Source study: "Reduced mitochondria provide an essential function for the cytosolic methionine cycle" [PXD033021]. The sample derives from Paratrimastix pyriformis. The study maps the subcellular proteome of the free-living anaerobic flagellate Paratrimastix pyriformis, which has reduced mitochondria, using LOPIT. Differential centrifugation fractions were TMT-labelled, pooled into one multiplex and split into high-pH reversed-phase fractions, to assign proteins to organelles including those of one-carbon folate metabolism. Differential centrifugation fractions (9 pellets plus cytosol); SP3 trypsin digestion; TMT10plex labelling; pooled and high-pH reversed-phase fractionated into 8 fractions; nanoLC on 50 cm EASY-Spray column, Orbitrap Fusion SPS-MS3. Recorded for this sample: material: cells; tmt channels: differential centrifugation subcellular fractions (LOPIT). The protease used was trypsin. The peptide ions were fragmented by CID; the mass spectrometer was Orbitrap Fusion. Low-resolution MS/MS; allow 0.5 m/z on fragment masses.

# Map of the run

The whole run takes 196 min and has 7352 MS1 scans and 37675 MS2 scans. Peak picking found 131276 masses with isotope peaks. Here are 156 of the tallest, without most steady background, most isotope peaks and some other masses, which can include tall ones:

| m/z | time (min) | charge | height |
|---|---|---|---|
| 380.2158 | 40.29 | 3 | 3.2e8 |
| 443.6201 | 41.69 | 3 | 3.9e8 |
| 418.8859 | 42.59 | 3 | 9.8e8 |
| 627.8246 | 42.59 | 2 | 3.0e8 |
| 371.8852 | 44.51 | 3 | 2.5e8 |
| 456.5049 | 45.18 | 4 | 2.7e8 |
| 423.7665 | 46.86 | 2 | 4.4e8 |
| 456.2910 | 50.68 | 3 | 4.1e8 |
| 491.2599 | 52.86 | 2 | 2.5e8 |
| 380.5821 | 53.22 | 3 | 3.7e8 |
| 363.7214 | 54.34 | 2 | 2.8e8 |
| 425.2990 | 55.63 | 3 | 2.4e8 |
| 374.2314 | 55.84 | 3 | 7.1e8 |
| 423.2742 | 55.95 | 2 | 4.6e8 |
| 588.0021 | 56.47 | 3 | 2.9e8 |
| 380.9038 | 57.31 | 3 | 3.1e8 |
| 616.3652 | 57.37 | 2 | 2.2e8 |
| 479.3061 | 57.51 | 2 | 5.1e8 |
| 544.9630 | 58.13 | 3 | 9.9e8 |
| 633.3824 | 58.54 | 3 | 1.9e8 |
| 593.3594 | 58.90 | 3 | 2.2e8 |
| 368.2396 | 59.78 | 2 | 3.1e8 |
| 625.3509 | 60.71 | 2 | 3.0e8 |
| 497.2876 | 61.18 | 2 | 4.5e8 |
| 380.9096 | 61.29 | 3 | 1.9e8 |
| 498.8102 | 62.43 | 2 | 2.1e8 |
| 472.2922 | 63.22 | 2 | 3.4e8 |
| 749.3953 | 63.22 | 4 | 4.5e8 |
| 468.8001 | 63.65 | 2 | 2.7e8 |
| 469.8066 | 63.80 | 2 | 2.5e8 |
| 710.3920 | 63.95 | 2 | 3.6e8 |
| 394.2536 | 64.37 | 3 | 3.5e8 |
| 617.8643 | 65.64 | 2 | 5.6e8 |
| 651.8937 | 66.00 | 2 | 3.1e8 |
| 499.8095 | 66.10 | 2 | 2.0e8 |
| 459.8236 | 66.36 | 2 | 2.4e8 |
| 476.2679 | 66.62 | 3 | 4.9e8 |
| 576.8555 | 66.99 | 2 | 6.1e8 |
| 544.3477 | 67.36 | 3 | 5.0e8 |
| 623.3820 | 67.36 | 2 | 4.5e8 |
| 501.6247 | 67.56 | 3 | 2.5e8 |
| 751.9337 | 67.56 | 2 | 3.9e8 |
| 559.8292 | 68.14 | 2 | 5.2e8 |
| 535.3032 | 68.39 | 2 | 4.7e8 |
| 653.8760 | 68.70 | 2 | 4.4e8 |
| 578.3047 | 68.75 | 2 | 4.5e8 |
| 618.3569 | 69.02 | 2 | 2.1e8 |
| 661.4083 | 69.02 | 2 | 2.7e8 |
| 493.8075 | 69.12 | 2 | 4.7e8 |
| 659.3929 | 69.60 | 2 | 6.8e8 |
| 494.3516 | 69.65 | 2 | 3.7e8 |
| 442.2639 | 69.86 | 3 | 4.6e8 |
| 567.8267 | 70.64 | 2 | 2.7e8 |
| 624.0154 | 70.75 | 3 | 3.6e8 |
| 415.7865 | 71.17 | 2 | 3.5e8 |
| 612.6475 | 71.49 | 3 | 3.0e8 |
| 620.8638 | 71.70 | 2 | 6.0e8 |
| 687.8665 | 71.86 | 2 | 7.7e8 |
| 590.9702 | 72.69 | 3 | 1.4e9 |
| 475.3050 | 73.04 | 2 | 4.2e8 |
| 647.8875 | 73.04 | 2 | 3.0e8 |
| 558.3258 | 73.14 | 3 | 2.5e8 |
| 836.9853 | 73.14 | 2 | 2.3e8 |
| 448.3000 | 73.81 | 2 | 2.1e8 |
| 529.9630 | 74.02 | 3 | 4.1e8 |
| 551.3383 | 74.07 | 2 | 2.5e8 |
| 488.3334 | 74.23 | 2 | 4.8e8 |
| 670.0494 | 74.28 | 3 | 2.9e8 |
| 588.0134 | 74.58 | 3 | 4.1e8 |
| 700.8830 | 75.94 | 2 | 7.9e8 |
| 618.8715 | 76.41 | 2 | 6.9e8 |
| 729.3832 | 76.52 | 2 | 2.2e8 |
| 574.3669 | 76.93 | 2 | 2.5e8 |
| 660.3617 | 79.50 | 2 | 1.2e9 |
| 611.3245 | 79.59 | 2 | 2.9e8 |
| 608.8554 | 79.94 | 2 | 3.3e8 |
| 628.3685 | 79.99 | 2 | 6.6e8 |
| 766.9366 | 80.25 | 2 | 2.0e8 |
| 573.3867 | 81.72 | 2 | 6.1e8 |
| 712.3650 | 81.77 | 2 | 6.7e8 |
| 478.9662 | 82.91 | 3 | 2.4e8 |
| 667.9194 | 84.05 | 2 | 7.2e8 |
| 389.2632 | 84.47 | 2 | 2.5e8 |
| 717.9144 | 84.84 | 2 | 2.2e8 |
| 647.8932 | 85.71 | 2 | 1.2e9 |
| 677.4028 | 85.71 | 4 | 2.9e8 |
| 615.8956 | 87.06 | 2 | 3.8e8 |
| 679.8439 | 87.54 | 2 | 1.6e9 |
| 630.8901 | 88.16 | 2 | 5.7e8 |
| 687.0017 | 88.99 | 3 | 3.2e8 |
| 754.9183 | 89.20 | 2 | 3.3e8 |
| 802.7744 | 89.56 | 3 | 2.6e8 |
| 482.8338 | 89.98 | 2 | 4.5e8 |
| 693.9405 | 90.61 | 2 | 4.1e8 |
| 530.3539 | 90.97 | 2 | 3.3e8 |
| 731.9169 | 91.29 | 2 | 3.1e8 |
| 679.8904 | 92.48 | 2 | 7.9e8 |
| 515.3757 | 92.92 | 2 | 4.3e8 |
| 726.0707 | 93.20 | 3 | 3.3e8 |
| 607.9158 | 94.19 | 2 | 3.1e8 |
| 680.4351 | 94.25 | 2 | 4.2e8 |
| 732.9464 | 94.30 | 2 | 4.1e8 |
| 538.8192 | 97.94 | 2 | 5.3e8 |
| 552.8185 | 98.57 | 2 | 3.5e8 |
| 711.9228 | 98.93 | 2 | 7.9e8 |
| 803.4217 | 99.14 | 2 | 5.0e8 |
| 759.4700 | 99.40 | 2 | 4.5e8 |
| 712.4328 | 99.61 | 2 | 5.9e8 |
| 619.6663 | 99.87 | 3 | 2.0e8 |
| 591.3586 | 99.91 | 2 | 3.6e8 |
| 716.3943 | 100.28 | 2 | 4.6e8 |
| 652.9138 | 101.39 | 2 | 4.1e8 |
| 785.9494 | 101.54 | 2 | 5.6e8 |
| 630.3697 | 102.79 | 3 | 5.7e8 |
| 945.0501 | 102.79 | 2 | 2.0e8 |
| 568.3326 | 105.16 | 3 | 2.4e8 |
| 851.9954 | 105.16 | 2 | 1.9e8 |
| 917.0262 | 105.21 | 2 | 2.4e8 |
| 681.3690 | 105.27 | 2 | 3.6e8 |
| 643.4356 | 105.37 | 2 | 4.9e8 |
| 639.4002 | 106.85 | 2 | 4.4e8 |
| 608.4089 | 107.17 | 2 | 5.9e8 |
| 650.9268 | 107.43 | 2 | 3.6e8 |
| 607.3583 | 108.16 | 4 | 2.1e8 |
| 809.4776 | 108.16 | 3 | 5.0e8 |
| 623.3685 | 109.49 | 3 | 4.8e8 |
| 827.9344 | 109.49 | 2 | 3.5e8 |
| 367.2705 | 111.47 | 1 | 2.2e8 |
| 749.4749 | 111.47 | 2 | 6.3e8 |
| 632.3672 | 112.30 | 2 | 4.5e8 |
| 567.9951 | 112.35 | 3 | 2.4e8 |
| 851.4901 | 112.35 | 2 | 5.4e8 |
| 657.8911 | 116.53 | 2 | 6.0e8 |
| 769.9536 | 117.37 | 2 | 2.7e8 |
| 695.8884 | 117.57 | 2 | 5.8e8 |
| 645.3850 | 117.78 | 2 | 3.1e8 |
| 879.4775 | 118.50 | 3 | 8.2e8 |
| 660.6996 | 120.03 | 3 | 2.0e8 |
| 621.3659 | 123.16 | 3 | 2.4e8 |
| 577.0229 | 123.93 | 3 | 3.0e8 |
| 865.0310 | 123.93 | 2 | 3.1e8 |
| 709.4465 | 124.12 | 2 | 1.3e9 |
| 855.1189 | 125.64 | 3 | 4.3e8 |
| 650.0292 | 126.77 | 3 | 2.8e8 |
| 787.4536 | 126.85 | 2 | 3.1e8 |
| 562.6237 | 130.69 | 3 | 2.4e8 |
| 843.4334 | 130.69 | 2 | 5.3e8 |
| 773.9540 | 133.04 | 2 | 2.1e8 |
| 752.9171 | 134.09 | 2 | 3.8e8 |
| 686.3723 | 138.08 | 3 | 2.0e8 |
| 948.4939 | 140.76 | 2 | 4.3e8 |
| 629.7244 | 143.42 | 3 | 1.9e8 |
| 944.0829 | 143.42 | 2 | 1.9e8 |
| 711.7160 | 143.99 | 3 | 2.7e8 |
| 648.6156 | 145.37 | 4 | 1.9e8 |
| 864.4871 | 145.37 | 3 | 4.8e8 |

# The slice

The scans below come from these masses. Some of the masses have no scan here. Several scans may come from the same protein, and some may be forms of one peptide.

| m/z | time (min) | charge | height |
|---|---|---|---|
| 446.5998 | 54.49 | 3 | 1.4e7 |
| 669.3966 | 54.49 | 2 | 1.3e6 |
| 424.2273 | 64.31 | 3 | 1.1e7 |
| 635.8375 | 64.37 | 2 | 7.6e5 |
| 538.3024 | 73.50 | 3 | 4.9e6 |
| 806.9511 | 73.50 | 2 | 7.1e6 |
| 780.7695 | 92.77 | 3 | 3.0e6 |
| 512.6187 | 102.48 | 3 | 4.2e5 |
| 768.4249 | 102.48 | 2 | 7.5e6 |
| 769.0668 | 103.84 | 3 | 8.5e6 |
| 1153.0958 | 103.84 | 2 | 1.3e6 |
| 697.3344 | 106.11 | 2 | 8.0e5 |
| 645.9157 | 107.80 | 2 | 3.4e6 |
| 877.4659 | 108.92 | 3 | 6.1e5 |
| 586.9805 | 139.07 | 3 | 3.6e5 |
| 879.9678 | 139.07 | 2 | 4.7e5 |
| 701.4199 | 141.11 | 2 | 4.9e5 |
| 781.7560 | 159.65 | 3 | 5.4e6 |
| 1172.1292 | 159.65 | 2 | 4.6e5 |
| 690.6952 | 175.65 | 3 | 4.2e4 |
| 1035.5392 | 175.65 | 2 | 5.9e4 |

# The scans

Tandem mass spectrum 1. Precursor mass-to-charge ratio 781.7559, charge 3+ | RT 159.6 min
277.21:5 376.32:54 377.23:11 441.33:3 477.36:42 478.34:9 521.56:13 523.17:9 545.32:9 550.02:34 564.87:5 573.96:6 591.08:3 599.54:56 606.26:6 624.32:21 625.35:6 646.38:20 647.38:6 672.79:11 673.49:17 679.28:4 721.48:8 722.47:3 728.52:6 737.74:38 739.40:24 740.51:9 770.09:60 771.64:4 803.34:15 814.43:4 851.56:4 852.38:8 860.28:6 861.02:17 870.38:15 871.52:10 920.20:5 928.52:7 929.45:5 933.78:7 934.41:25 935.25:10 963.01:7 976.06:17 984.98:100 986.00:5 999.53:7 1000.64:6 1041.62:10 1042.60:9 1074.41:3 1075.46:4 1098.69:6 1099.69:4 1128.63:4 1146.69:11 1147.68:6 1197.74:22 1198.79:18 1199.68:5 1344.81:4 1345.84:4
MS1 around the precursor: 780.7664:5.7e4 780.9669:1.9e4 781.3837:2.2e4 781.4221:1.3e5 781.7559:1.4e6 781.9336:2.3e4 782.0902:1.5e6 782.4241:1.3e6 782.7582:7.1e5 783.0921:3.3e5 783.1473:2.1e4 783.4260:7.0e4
Candidate peptides:
1. [TMT6plex]-LAMTPANLGVFEMDFTK[TMT6plex], near certain, 99%
Protein: Highly reducing polyketide synthase sdnO (PAPYR_8743, A0ABQ8UFG9)
Fragment ions: 984.98 is b16²⁺, 599.54 is b10²⁺, 376.32 is y1, 477.36 is y2, 737.74 is b12²⁺, 550.02 is b9²⁺, 934.41 is b15²⁺, 739.40 is y4, 1197.74 is b10, 624.32 is y3, 646.38 is b4, 1198.79 is b10 iso1, 870.38 is y5, 803.34 is b13²⁺, 521.56 is b8²⁺, 672.79 is b11²⁺, 1146.69 is y7, 377.23 is y1 iso1, 871.52 is y5 iso1, 1041.62 is b8, 545.32 is b3, 740.51 is y4 iso1, 478.34 is y2 iso1, 721.48 is y4-H2O, 852.38 is y5-H2O, 999.53 is y6, 928.52 is b7, 647.38 is b4 iso1, 573.96 is y7²⁺, 625.35 is y3 iso1, 1000.64 is y6 iso1, 728.52 is b12-H2O²⁺, 1147.68 is y7 iso1, 1098.69 is b9, 929.45 is b7 iso1, 851.56 is b14-H2O²⁺, 814.43 is b6, 1099.69 is b9 iso1, 1344.81 is b11, 1345.84 is b11 iso1, 1128.63 is y7-H2O

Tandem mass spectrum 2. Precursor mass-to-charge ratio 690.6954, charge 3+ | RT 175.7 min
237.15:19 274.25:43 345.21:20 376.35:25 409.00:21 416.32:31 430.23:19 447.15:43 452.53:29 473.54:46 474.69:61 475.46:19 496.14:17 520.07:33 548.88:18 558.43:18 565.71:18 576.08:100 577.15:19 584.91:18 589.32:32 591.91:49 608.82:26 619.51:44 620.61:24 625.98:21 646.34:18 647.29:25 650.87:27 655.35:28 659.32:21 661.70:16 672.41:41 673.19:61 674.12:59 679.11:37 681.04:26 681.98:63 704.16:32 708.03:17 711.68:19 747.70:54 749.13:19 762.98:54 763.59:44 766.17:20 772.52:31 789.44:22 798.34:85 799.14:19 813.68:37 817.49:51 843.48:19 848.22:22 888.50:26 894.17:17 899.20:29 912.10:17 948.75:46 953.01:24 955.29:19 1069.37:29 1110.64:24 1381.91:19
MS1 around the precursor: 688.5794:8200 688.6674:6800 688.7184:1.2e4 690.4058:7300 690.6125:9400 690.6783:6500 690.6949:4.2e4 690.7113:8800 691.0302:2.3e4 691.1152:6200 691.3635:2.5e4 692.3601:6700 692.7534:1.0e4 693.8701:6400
Candidate peptides:
1. LFDVPDPDGLLAQIC[Carbamidomethyl]AAVR, near certain, 99%
Protein: Highly reducing polyketide synthase sdnO (PAPYR_8743, A0ABQ8UFG9)
Fragment ions: 798.34 is y15²⁺, 747.70 is b14²⁺, 817.49 is y7, 591.91 is b11²⁺, 948.75 is b18²⁺, 274.25 is y2, 672.41 is y6-NH3, 416.32 is y4, 899.20 is b17²⁺, 888.50 is y8, 376.35 is b3, 789.44 is y15-H2O²⁺, 848.22 is y16²⁺, 345.21 is y3 or y6²⁺

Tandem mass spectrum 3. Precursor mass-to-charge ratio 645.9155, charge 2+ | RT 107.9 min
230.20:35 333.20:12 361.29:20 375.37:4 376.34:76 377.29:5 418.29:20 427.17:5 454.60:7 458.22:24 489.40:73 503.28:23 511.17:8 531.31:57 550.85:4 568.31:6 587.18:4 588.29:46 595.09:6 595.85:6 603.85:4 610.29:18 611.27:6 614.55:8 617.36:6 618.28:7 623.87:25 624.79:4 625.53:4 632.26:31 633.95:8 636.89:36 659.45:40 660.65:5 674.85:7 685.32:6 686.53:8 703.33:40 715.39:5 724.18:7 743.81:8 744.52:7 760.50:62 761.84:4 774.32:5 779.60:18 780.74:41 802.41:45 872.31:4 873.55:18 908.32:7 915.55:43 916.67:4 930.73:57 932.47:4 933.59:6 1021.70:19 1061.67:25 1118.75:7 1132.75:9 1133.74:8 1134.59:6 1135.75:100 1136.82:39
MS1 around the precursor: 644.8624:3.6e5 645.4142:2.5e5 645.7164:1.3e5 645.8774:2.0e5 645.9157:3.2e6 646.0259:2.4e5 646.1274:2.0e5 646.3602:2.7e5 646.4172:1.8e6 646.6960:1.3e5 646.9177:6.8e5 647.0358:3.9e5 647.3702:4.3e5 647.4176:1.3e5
Candidate peptides:
1. [TMT6plex]-MGLTAVLK[TMT6plex], near certain, 99%
Protein: Highly reducing polyketide synthase sdnO (PAPYR_8743, A0ABQ8UFG9)
Fragment ions: 376.34 is y1, 489.40 is y2, 760.50 is y5, 531.31 is b3, 930.73 is y7, 588.29 is y3, 802.41 is b6, 915.55 is b7, 703.33 is b5, 659.45 is y4, 636.89 is p-H2O²⁺, 632.26 is b4, 503.28 is a3, 418.29 is b2, 361.29 is b1, 873.55 is y6, 333.20 is a1, 685.32 is b5-H2O, 377.29 is y1 iso1, 916.67 is b7 iso1

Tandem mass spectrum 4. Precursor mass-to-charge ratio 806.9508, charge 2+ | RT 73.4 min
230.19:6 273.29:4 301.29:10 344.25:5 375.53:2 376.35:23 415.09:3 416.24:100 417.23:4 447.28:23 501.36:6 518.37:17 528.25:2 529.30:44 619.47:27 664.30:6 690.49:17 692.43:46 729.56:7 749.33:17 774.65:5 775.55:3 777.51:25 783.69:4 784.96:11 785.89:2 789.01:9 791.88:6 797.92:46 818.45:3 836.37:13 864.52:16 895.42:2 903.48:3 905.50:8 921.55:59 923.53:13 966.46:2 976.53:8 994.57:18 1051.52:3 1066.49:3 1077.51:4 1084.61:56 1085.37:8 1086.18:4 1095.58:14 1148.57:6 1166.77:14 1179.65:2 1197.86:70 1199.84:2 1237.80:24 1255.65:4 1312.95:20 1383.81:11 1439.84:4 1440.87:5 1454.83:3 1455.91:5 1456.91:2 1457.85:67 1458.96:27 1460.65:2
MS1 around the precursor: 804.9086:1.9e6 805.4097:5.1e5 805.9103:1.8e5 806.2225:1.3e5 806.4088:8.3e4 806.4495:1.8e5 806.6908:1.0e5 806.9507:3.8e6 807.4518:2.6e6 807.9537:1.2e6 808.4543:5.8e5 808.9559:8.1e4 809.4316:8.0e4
Candidate peptides:
1. [TMT6plex]-ADIYGSSATAAK[TMT6plex], near certain, 99%
Protein: Highly reducing polyketide synthase sdnO (PAPYR_8743, A0ABQ8UFG9)
Fragment ions: 416.24 is b2, 1197.86 is y10, 921.55 is y8, 1084.61 is y9, 797.92 is p-H2O²⁺, 692.43 is b4, 529.30 is b3, 619.47 is y4, 777.51 is y6, 1237.80 is b11, 447.28 is y2, 376.35 is y1, 994.57 is b8, 690.49 is y5, 518.37 is y3, 749.33 is b5, 864.52 is y7, 1166.77 is b10, 1095.58 is b9, 923.53 is b7, 836.37 is b6, 301.29 is b1, 905.50 is b7-H2O, 976.53 is b8-H2O, 1148.57 is b10-H2O, 417.23 is b2 iso1, 273.29 is a1, 1077.51 is b9-H2O, 818.45 is b6-H2O, 903.48 is y8-H2O, 895.42 is a7, 966.46 is a8, 1179.65 is y10-H2O

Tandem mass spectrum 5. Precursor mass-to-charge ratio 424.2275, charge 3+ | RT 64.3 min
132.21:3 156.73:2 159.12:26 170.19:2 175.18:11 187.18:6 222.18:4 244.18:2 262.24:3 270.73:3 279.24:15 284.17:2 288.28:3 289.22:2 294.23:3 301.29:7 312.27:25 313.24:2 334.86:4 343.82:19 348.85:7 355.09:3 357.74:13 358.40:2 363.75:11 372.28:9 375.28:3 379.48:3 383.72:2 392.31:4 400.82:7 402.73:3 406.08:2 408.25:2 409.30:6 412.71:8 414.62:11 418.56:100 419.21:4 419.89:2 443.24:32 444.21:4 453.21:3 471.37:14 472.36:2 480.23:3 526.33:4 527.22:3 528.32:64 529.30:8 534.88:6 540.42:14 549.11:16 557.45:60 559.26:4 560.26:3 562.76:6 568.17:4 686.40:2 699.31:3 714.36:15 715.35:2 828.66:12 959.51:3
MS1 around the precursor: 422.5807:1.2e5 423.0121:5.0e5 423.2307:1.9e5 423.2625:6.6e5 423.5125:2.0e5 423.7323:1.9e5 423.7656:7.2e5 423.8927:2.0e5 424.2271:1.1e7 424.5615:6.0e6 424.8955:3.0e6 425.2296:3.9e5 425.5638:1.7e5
Candidate peptides:
1. [TMT6plex]-ALGGWNMHR, near certain, 99%
Protein: Highly reducing polyketide synthase sdnO (PAPYR_8743, A0ABQ8UFG9)
Fragment ions: 418.56 is p-H2O³⁺, 528.32 is b4, 557.45 is y4, 443.24 is y3, 159.12 is immonium W, 312.27 is y2, 549.11 is b8²⁺, 279.24 is y4²⁺, 714.36 is b5, 471.37 is b3, 357.74 is b5²⁺, 828.66 is b6, 175.18 is y1, 414.62 is b6²⁺ or b2, 372.28 is y5²⁺, 529.30 is b4 iso1, 400.82 is y6²⁺, 301.29 is b1, 444.21 is y3 iso1, 959.51 is b7, 294.23 is y2-H2O, 715.35 is b5 iso1, 472.36 is b3 iso1

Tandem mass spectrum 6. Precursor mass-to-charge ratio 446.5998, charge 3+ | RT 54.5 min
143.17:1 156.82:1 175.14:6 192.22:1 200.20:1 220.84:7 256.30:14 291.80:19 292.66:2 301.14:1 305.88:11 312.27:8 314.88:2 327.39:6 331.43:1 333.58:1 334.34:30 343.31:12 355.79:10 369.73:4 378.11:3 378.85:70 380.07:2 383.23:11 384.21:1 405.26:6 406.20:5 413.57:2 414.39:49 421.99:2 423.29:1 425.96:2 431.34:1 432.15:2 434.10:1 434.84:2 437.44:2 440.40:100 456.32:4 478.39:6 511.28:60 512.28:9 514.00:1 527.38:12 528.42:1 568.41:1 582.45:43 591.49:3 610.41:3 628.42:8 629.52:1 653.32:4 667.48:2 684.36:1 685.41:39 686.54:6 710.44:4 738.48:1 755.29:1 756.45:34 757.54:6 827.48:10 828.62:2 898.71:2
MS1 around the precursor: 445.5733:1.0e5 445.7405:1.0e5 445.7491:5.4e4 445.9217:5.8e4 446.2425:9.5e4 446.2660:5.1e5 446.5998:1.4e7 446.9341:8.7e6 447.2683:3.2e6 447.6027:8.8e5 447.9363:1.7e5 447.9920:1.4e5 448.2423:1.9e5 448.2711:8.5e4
Candidate peptides:
1. [TMT6plex]-LLATGAAAGAHR, near certain, 99%
Protein: Highly reducing polyketide synthase sdnO (PAPYR_8743, A0ABQ8UFG9)
Fragment ions: 440.40 is y4, 378.85 is b6²⁺, 511.28 is y5, 414.39 is b7²⁺, 582.45 is b11²⁺ or y6, 685.41 is b5, 756.45 is b6, 291.80 is y6²⁺, 256.30 is y5²⁺, 343.31 is b1, 527.38 is b3, 383.23 is y3, 355.79 is y8²⁺, 827.48 is b7, 512.28 is y5 iso1, 312.27 is y2, 628.42 is b4, 220.84 is y4²⁺, 757.54 is b6 iso1, 478.39 is b9²⁺, 327.39 is y7²⁺, 686.54 is b5 iso1, 175.14 is y1, 405.26 is b7-H2O²⁺, 369.73 is b6-H2O²⁺, 456.32 is b2, 710.44 is y8, 653.32 is y7, 610.41 is b4-H2O, 828.62 is b7 iso1, 384.21 is y3 iso1, 629.52 is b4 iso1, 528.42 is b3 iso1

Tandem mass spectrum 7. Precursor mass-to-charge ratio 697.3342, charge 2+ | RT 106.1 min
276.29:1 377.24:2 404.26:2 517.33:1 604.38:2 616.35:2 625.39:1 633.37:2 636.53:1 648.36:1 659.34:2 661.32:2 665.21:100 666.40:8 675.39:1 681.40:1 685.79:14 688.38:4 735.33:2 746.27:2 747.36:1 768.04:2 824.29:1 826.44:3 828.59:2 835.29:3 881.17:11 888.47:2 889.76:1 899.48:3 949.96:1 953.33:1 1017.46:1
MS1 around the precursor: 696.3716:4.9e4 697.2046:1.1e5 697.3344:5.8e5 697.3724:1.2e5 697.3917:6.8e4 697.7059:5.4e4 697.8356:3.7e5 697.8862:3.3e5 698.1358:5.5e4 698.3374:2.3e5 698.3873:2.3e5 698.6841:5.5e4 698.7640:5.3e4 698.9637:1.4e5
Candidate peptides:
1. [TMT6plex]-FFGFC[Carbamidomethyl]PSM[Oxidation]R, toss-up, 45%
Protein: Highly reducing polyketide synthase sdnO (PAPYR_8743, A0ABQ8UFG9), if the peptide is right
Fragment ions: 688.38 is p-H2O²⁺

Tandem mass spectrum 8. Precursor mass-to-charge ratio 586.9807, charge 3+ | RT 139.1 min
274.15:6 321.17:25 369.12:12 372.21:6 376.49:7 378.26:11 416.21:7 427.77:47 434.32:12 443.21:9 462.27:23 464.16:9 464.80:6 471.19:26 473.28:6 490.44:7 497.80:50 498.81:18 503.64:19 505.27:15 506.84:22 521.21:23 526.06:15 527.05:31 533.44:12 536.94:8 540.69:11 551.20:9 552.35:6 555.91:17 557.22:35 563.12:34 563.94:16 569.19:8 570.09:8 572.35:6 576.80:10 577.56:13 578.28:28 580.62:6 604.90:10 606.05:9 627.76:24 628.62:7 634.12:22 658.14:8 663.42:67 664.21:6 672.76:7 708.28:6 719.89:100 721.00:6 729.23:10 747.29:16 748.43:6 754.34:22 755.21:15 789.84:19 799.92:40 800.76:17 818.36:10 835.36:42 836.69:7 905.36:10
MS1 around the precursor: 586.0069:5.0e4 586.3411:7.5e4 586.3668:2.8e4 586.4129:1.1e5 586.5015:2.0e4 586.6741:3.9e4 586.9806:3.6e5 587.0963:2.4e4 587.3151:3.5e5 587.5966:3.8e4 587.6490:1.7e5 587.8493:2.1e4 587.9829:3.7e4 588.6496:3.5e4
Candidate peptides:
1. [TMT6plex]-AAAPGSAVSALEAIC[Carbamidomethyl]AA, very likely, 90%
Protein: Highly reducing polyketide synthase sdnO (PAPYR_8743, A0ABQ8UFG9)
Fragment ions: 719.89 is b14²⁺, 663.42 is b13²⁺, 497.80 is b10-H2O²⁺, 427.77 is b8²⁺, 835.36 is b16²⁺, 799.92 is b15²⁺, 563.12 is b11²⁺, 471.19 is b9²⁺, 321.17 is y3, 627.76 is b12²⁺, 462.27 is b9-H2O²⁺, 634.12 is y6, 506.84 is b10²⁺, 747.29 is y7, 505.27 is y5, 434.32 is y4, 818.36 is y8, 905.36 is y9, 729.23 is y7-H2O, 443.21 is b3, 416.21 is y4-H2O, 372.21 is b2, 748.43 is y7 iso1

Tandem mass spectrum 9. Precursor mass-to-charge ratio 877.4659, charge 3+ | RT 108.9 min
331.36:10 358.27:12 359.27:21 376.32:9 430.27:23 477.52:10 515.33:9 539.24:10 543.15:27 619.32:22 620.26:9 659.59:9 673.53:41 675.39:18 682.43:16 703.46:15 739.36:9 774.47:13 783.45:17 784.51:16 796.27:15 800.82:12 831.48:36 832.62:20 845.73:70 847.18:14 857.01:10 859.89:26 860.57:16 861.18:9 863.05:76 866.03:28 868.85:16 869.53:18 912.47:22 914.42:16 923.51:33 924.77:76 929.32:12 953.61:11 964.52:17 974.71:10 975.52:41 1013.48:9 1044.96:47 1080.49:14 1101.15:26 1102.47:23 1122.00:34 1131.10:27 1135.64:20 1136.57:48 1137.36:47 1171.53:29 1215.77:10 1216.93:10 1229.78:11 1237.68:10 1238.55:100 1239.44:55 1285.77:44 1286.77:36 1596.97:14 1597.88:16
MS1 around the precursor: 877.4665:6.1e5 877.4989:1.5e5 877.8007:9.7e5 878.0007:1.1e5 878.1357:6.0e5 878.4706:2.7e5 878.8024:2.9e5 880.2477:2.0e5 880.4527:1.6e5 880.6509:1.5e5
Candidate peptides:
1. [TMT6plex]-EAIC[Carbamidomethyl]AASVASRPFEETPLTVPR, near certain, 99%
Protein: Highly reducing polyketide synthase sdnO (PAPYR_8743, A0ABQ8UFG9)
Fragment ions: 924.77 is b15²⁺, 1136.57 is y21²⁺, 1044.96 is y19²⁺, 1285.77 is y11, 673.53 is b11²⁺, 1286.77 is y11 iso1, 543.15 is b3, 859.89 is b14²⁺, 1101.15 is y20²⁺, 430.27 is b2, 1102.47 is b9, 912.47 is y8, 359.27 is b1, 675.39 is a4, 783.45 is y7, 964.52 is y18²⁺, 682.43 is y6, 914.42 is b7-H2O, 703.46 is b4, 1080.49 is b18²⁺, 774.47 is b5, 800.82 is y14²⁺, 929.32 is y17²⁺, 331.36 is a1, 515.33 is a3, 1013.48 is b8-H2O

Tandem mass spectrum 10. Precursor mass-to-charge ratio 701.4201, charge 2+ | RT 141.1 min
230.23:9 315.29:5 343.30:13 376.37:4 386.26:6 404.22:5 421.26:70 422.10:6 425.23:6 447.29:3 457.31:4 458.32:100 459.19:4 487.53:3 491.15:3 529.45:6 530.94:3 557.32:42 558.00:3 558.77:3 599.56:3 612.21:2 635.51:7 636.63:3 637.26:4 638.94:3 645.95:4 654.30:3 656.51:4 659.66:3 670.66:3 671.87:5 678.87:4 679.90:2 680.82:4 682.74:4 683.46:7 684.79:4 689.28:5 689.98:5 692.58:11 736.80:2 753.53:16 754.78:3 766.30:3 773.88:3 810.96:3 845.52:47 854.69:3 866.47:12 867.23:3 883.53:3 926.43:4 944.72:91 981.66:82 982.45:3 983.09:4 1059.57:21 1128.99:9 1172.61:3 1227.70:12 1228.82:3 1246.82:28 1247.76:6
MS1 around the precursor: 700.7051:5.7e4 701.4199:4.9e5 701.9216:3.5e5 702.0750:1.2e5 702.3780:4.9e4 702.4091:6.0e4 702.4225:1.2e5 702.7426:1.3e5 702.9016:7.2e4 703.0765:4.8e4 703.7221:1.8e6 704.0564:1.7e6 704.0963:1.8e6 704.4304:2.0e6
Candidate peptides:
1. [TMT6plex]-LDVPVIDFVR, near certain, 99%
Protein: Highly reducing polyketide synthase sdnO (PAPYR_8743, A0ABQ8UFG9)
Fragment ions: 458.32 is b2, 944.72 is y8, 981.66 is b7, 421.26 is y3, 845.52 is y7, 557.32 is b3, 1059.57 is y9, 753.53 is b5, 343.30 is b1, 866.47 is b6, 1227.70 is b9, 692.58 is p-H2O²⁺, 529.45 is a3, 422.10 is y3 iso1, 404.22 is y3-NH3, 315.29 is a1, 459.19 is b2 iso1, 1228.82 is b9 iso1, 654.30 is b4

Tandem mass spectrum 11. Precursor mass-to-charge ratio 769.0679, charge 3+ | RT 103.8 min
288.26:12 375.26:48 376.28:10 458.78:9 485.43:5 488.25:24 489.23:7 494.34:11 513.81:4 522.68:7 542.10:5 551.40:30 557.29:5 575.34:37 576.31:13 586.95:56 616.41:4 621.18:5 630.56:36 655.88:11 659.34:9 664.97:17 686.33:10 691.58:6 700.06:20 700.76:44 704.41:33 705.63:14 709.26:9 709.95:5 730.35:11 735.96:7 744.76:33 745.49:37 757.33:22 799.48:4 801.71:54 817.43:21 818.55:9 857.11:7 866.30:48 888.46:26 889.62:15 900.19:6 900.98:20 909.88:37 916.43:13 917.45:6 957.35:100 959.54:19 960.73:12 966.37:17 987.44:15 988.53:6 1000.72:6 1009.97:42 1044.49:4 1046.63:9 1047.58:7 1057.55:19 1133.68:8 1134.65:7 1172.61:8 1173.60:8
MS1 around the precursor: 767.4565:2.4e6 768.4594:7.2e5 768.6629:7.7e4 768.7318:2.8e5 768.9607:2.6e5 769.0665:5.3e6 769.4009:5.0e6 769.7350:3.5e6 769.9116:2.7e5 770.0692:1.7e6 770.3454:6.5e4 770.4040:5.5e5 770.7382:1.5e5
Candidate peptides:
1. [TMT6plex]-ATAGEAGEAGGASSAALESLSLR, near certain, 99%
Protein: Highly reducing polyketide synthase sdnO (PAPYR_8743, A0ABQ8UFG9)
Fragment ions: 586.95 is b12²⁺, 801.71 is b17²⁺, 866.30 is b18²⁺, 375.26 is y3, 1009.97 is b21²⁺, 909.88 is b19²⁺, 575.34 is y5, 630.56 is b13²⁺, 744.76 is b16²⁺, 704.41 is y6, 551.40 is b11²⁺, 488.25 is y4, 817.43 is y7, 959.54 is y9, 966.37 is b20²⁺, 664.97 is b14-H2O²⁺, 987.44 is b9, 916.43 is b8, 576.31 is y5 iso1, 288.26 is y2 or y5²⁺, 960.73 is y9 iso1, 494.34 is b9²⁺, 730.35 is b6, 686.33 is y6-H2O or y15-H2O²⁺, 376.28 is y3 iso1, 709.26 is b15²⁺, 1046.63 is y10, 818.55 is y7 iso1, 458.78 is b8²⁺, 659.34 is b5, 1133.68 is y11, 1172.61 is b12, 1173.60 is b12 iso1, 489.23 is y4 iso1, 1134.65 is y11 iso1, 1047.58 is y10 iso1, 735.96 is b16-H2O²⁺, 857.11 is b18-H2O²⁺, 988.53 is b9 iso1, 917.45 is b8 iso1, 621.18 is b13-H2O²⁺, 557.29 is y5-H2O, 799.48 is y7-H2O, 1044.49 is b10

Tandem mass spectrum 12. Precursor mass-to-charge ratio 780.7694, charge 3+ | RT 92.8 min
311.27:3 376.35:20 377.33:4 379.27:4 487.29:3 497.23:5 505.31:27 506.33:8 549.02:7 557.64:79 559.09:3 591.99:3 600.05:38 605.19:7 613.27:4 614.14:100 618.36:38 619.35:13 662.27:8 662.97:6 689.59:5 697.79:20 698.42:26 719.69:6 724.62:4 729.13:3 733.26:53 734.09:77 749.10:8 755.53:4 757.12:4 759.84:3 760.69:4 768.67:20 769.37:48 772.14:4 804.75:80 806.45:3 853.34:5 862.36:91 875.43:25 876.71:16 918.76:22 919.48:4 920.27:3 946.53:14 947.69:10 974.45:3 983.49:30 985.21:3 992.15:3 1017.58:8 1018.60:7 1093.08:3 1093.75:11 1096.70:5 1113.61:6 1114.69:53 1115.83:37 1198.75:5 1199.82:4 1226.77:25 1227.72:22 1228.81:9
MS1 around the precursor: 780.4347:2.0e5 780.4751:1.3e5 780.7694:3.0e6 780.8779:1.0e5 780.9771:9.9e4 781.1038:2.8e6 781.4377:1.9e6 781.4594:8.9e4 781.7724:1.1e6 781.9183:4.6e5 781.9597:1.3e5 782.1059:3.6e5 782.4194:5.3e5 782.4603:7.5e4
Candidate peptides:
1. [TMT6plex]-ERLENAGNLPAAAADLEK[TMT6plex], near certain, 99%
Protein: Highly reducing polyketide synthase sdnO (PAPYR_8743, A0ABQ8UFG9)
Fragment ions: 614.14 is b9²⁺ or y10²⁺, 862.36 is b15²⁺, 804.75 is b14²⁺ or y5, 557.64 is y9²⁺ or b8²⁺, 1114.69 is y9, 733.26 is y4 or b12²⁺, 769.37 is b13²⁺, 618.36 is y3, 1115.83 is y9 iso1, 983.49 is b17²⁺, 505.31 is y2, 875.43 is y6, 1226.77 is b9, 918.76 is b16²⁺, 697.79 is b11²⁺, 376.35 is y1, 946.53 is y7, 619.35 is y3 iso1, 947.69 is y7 iso1, 662.27 is b10²⁺, 1017.58 is y8, 506.33 is y2 iso1, 1018.60 is y8 iso1, 1113.61 is b8, 497.23 is b2-H2O, 379.27 is b4²⁺, 377.33 is y1 iso1

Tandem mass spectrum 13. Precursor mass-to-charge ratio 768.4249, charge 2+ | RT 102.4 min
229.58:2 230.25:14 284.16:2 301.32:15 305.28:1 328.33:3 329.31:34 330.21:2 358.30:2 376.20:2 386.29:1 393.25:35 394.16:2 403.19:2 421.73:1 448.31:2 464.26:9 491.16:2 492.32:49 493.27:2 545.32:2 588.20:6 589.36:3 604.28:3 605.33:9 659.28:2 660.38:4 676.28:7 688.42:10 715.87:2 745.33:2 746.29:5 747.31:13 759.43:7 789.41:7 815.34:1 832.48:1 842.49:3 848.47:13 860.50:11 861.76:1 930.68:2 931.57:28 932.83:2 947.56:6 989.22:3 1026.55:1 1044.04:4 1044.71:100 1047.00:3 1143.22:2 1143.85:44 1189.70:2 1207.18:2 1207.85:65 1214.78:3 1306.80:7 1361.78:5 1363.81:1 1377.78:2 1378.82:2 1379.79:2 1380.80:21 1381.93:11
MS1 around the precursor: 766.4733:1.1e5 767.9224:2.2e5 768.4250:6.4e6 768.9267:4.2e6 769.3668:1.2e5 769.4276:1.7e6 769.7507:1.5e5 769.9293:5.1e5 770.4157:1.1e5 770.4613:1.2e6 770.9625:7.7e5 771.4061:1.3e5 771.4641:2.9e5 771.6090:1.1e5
Candidate peptides:
1. [TMT6plex]-VYPVTAAPDAFR, near certain, 99%
Protein: Highly reducing polyketide synthase sdnO (PAPYR_8743, A0ABQ8UFG9)
Fragment ions: 1044.71 is y10, 1207.85 is y11, 492.32 is b2, 393.25 is y3, 329.31 is b1, 931.57 is b7, 301.32 is a1, 747.31 is y7, 848.47 is y8, 860.50 is b6, 688.42 is b4, 464.26 is a2, 605.33 is y5, 759.43 is p-H2O²⁺, 676.28 is y6, 789.41 is b5, 947.56 is y9, 1361.78 is b11, 660.38 is a4, 604.28 is y11²⁺, 589.36 is b3, 1214.78 is b10, 842.49 is b6-H2O, 1189.70 is y11-H2O, 659.28 is y6-NH3, 493.27 is b2 iso1, 394.16 is y3 iso1

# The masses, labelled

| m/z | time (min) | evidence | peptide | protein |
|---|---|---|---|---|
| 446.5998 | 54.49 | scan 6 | [TMT6plex]-LLATGAAAGAHR | Highly reducing polyketide synthase sdnO (A0ABQ8UFG9) |
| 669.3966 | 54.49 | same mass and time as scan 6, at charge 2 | [TMT6plex]-LLATGAAAGAHR | Highly reducing polyketide synthase sdnO (A0ABQ8UFG9) |
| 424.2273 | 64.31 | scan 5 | [TMT6plex]-ALGGWNMHR | Highly reducing polyketide synthase sdnO (A0ABQ8UFG9) |
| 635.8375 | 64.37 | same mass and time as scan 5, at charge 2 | [TMT6plex]-ALGGWNMHR | Highly reducing polyketide synthase sdnO (A0ABQ8UFG9) |
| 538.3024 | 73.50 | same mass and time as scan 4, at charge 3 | [TMT6plex]-ADIYGSSATAAK[TMT6plex] | Highly reducing polyketide synthase sdnO (A0ABQ8UFG9) |
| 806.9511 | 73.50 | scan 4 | [TMT6plex]-ADIYGSSATAAK[TMT6plex] | Highly reducing polyketide synthase sdnO (A0ABQ8UFG9) |
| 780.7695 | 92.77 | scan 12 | [TMT6plex]-ERLENAGNLPAAAADLEK[TMT6plex] | Highly reducing polyketide synthase sdnO (A0ABQ8UFG9) |
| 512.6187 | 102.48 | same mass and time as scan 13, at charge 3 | [TMT6plex]-VYPVTAAPDAFR | Highly reducing polyketide synthase sdnO (A0ABQ8UFG9) |
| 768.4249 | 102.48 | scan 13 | [TMT6plex]-VYPVTAAPDAFR | Highly reducing polyketide synthase sdnO (A0ABQ8UFG9) |
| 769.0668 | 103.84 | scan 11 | [TMT6plex]-ATAGEAGEAGGASSAALESLSLR | Highly reducing polyketide synthase sdnO (A0ABQ8UFG9) |
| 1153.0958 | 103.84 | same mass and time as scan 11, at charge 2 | [TMT6plex]-ATAGEAGEAGGASSAALESLSLR | Highly reducing polyketide synthase sdnO (A0ABQ8UFG9) |
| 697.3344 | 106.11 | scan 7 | [TMT6plex]-FFGFC[Carbamidomethyl]PSM[Oxidation]R (only a guess) | Highly reducing polyketide synthase sdnO (A0ABQ8UFG9), if the peptide is right |
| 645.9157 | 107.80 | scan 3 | [TMT6plex]-MGLTAVLK[TMT6plex] | Highly reducing polyketide synthase sdnO (A0ABQ8UFG9) |
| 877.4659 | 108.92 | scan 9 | [TMT6plex]-EAIC[Carbamidomethyl]AASVASRPFEETPLTVPR | Highly reducing polyketide synthase sdnO (A0ABQ8UFG9) |
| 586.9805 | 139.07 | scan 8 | [TMT6plex]-AAAPGSAVSALEAIC[Carbamidomethyl]AA | Highly reducing polyketide synthase sdnO (A0ABQ8UFG9) |
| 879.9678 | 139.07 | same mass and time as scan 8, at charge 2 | [TMT6plex]-AAAPGSAVSALEAIC[Carbamidomethyl]AA | Highly reducing polyketide synthase sdnO (A0ABQ8UFG9) |
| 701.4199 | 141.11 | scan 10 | [TMT6plex]-LDVPVIDFVR | Highly reducing polyketide synthase sdnO (A0ABQ8UFG9) |
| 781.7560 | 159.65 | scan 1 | [TMT6plex]-LAMTPANLGVFEMDFTK[TMT6plex] | Highly reducing polyketide synthase sdnO (A0ABQ8UFG9) |
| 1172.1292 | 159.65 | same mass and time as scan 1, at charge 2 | [TMT6plex]-LAMTPANLGVFEMDFTK[TMT6plex] | Highly reducing polyketide synthase sdnO (A0ABQ8UFG9) |
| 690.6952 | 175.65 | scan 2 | LFDVPDPDGLLAQIC[Carbamidomethyl]AAVR | Highly reducing polyketide synthase sdnO (A0ABQ8UFG9) |
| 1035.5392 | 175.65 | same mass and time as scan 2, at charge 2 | LFDVPDPDGLLAQIC[Carbamidomethyl]AAVR | Highly reducing polyketide synthase sdnO (A0ABQ8UFG9) |

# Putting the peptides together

- Scans 1, 2, 3, 4, 5, 6, 8, 9, 10, 11, 12 and 13: 12 peptides of Highly reducing polyketide synthase sdnO (PAPYR_8743, A0ABQ8UFG9). These scans cover residues 2324-2335, 2386-2397, 2636-2644, 2750-2761, 2792-2808, 2838-2878, 2923-2932, 2947-2954, 3204-3222 and 3269-3301 of its 3497 residues. Scan 7 may belong here too.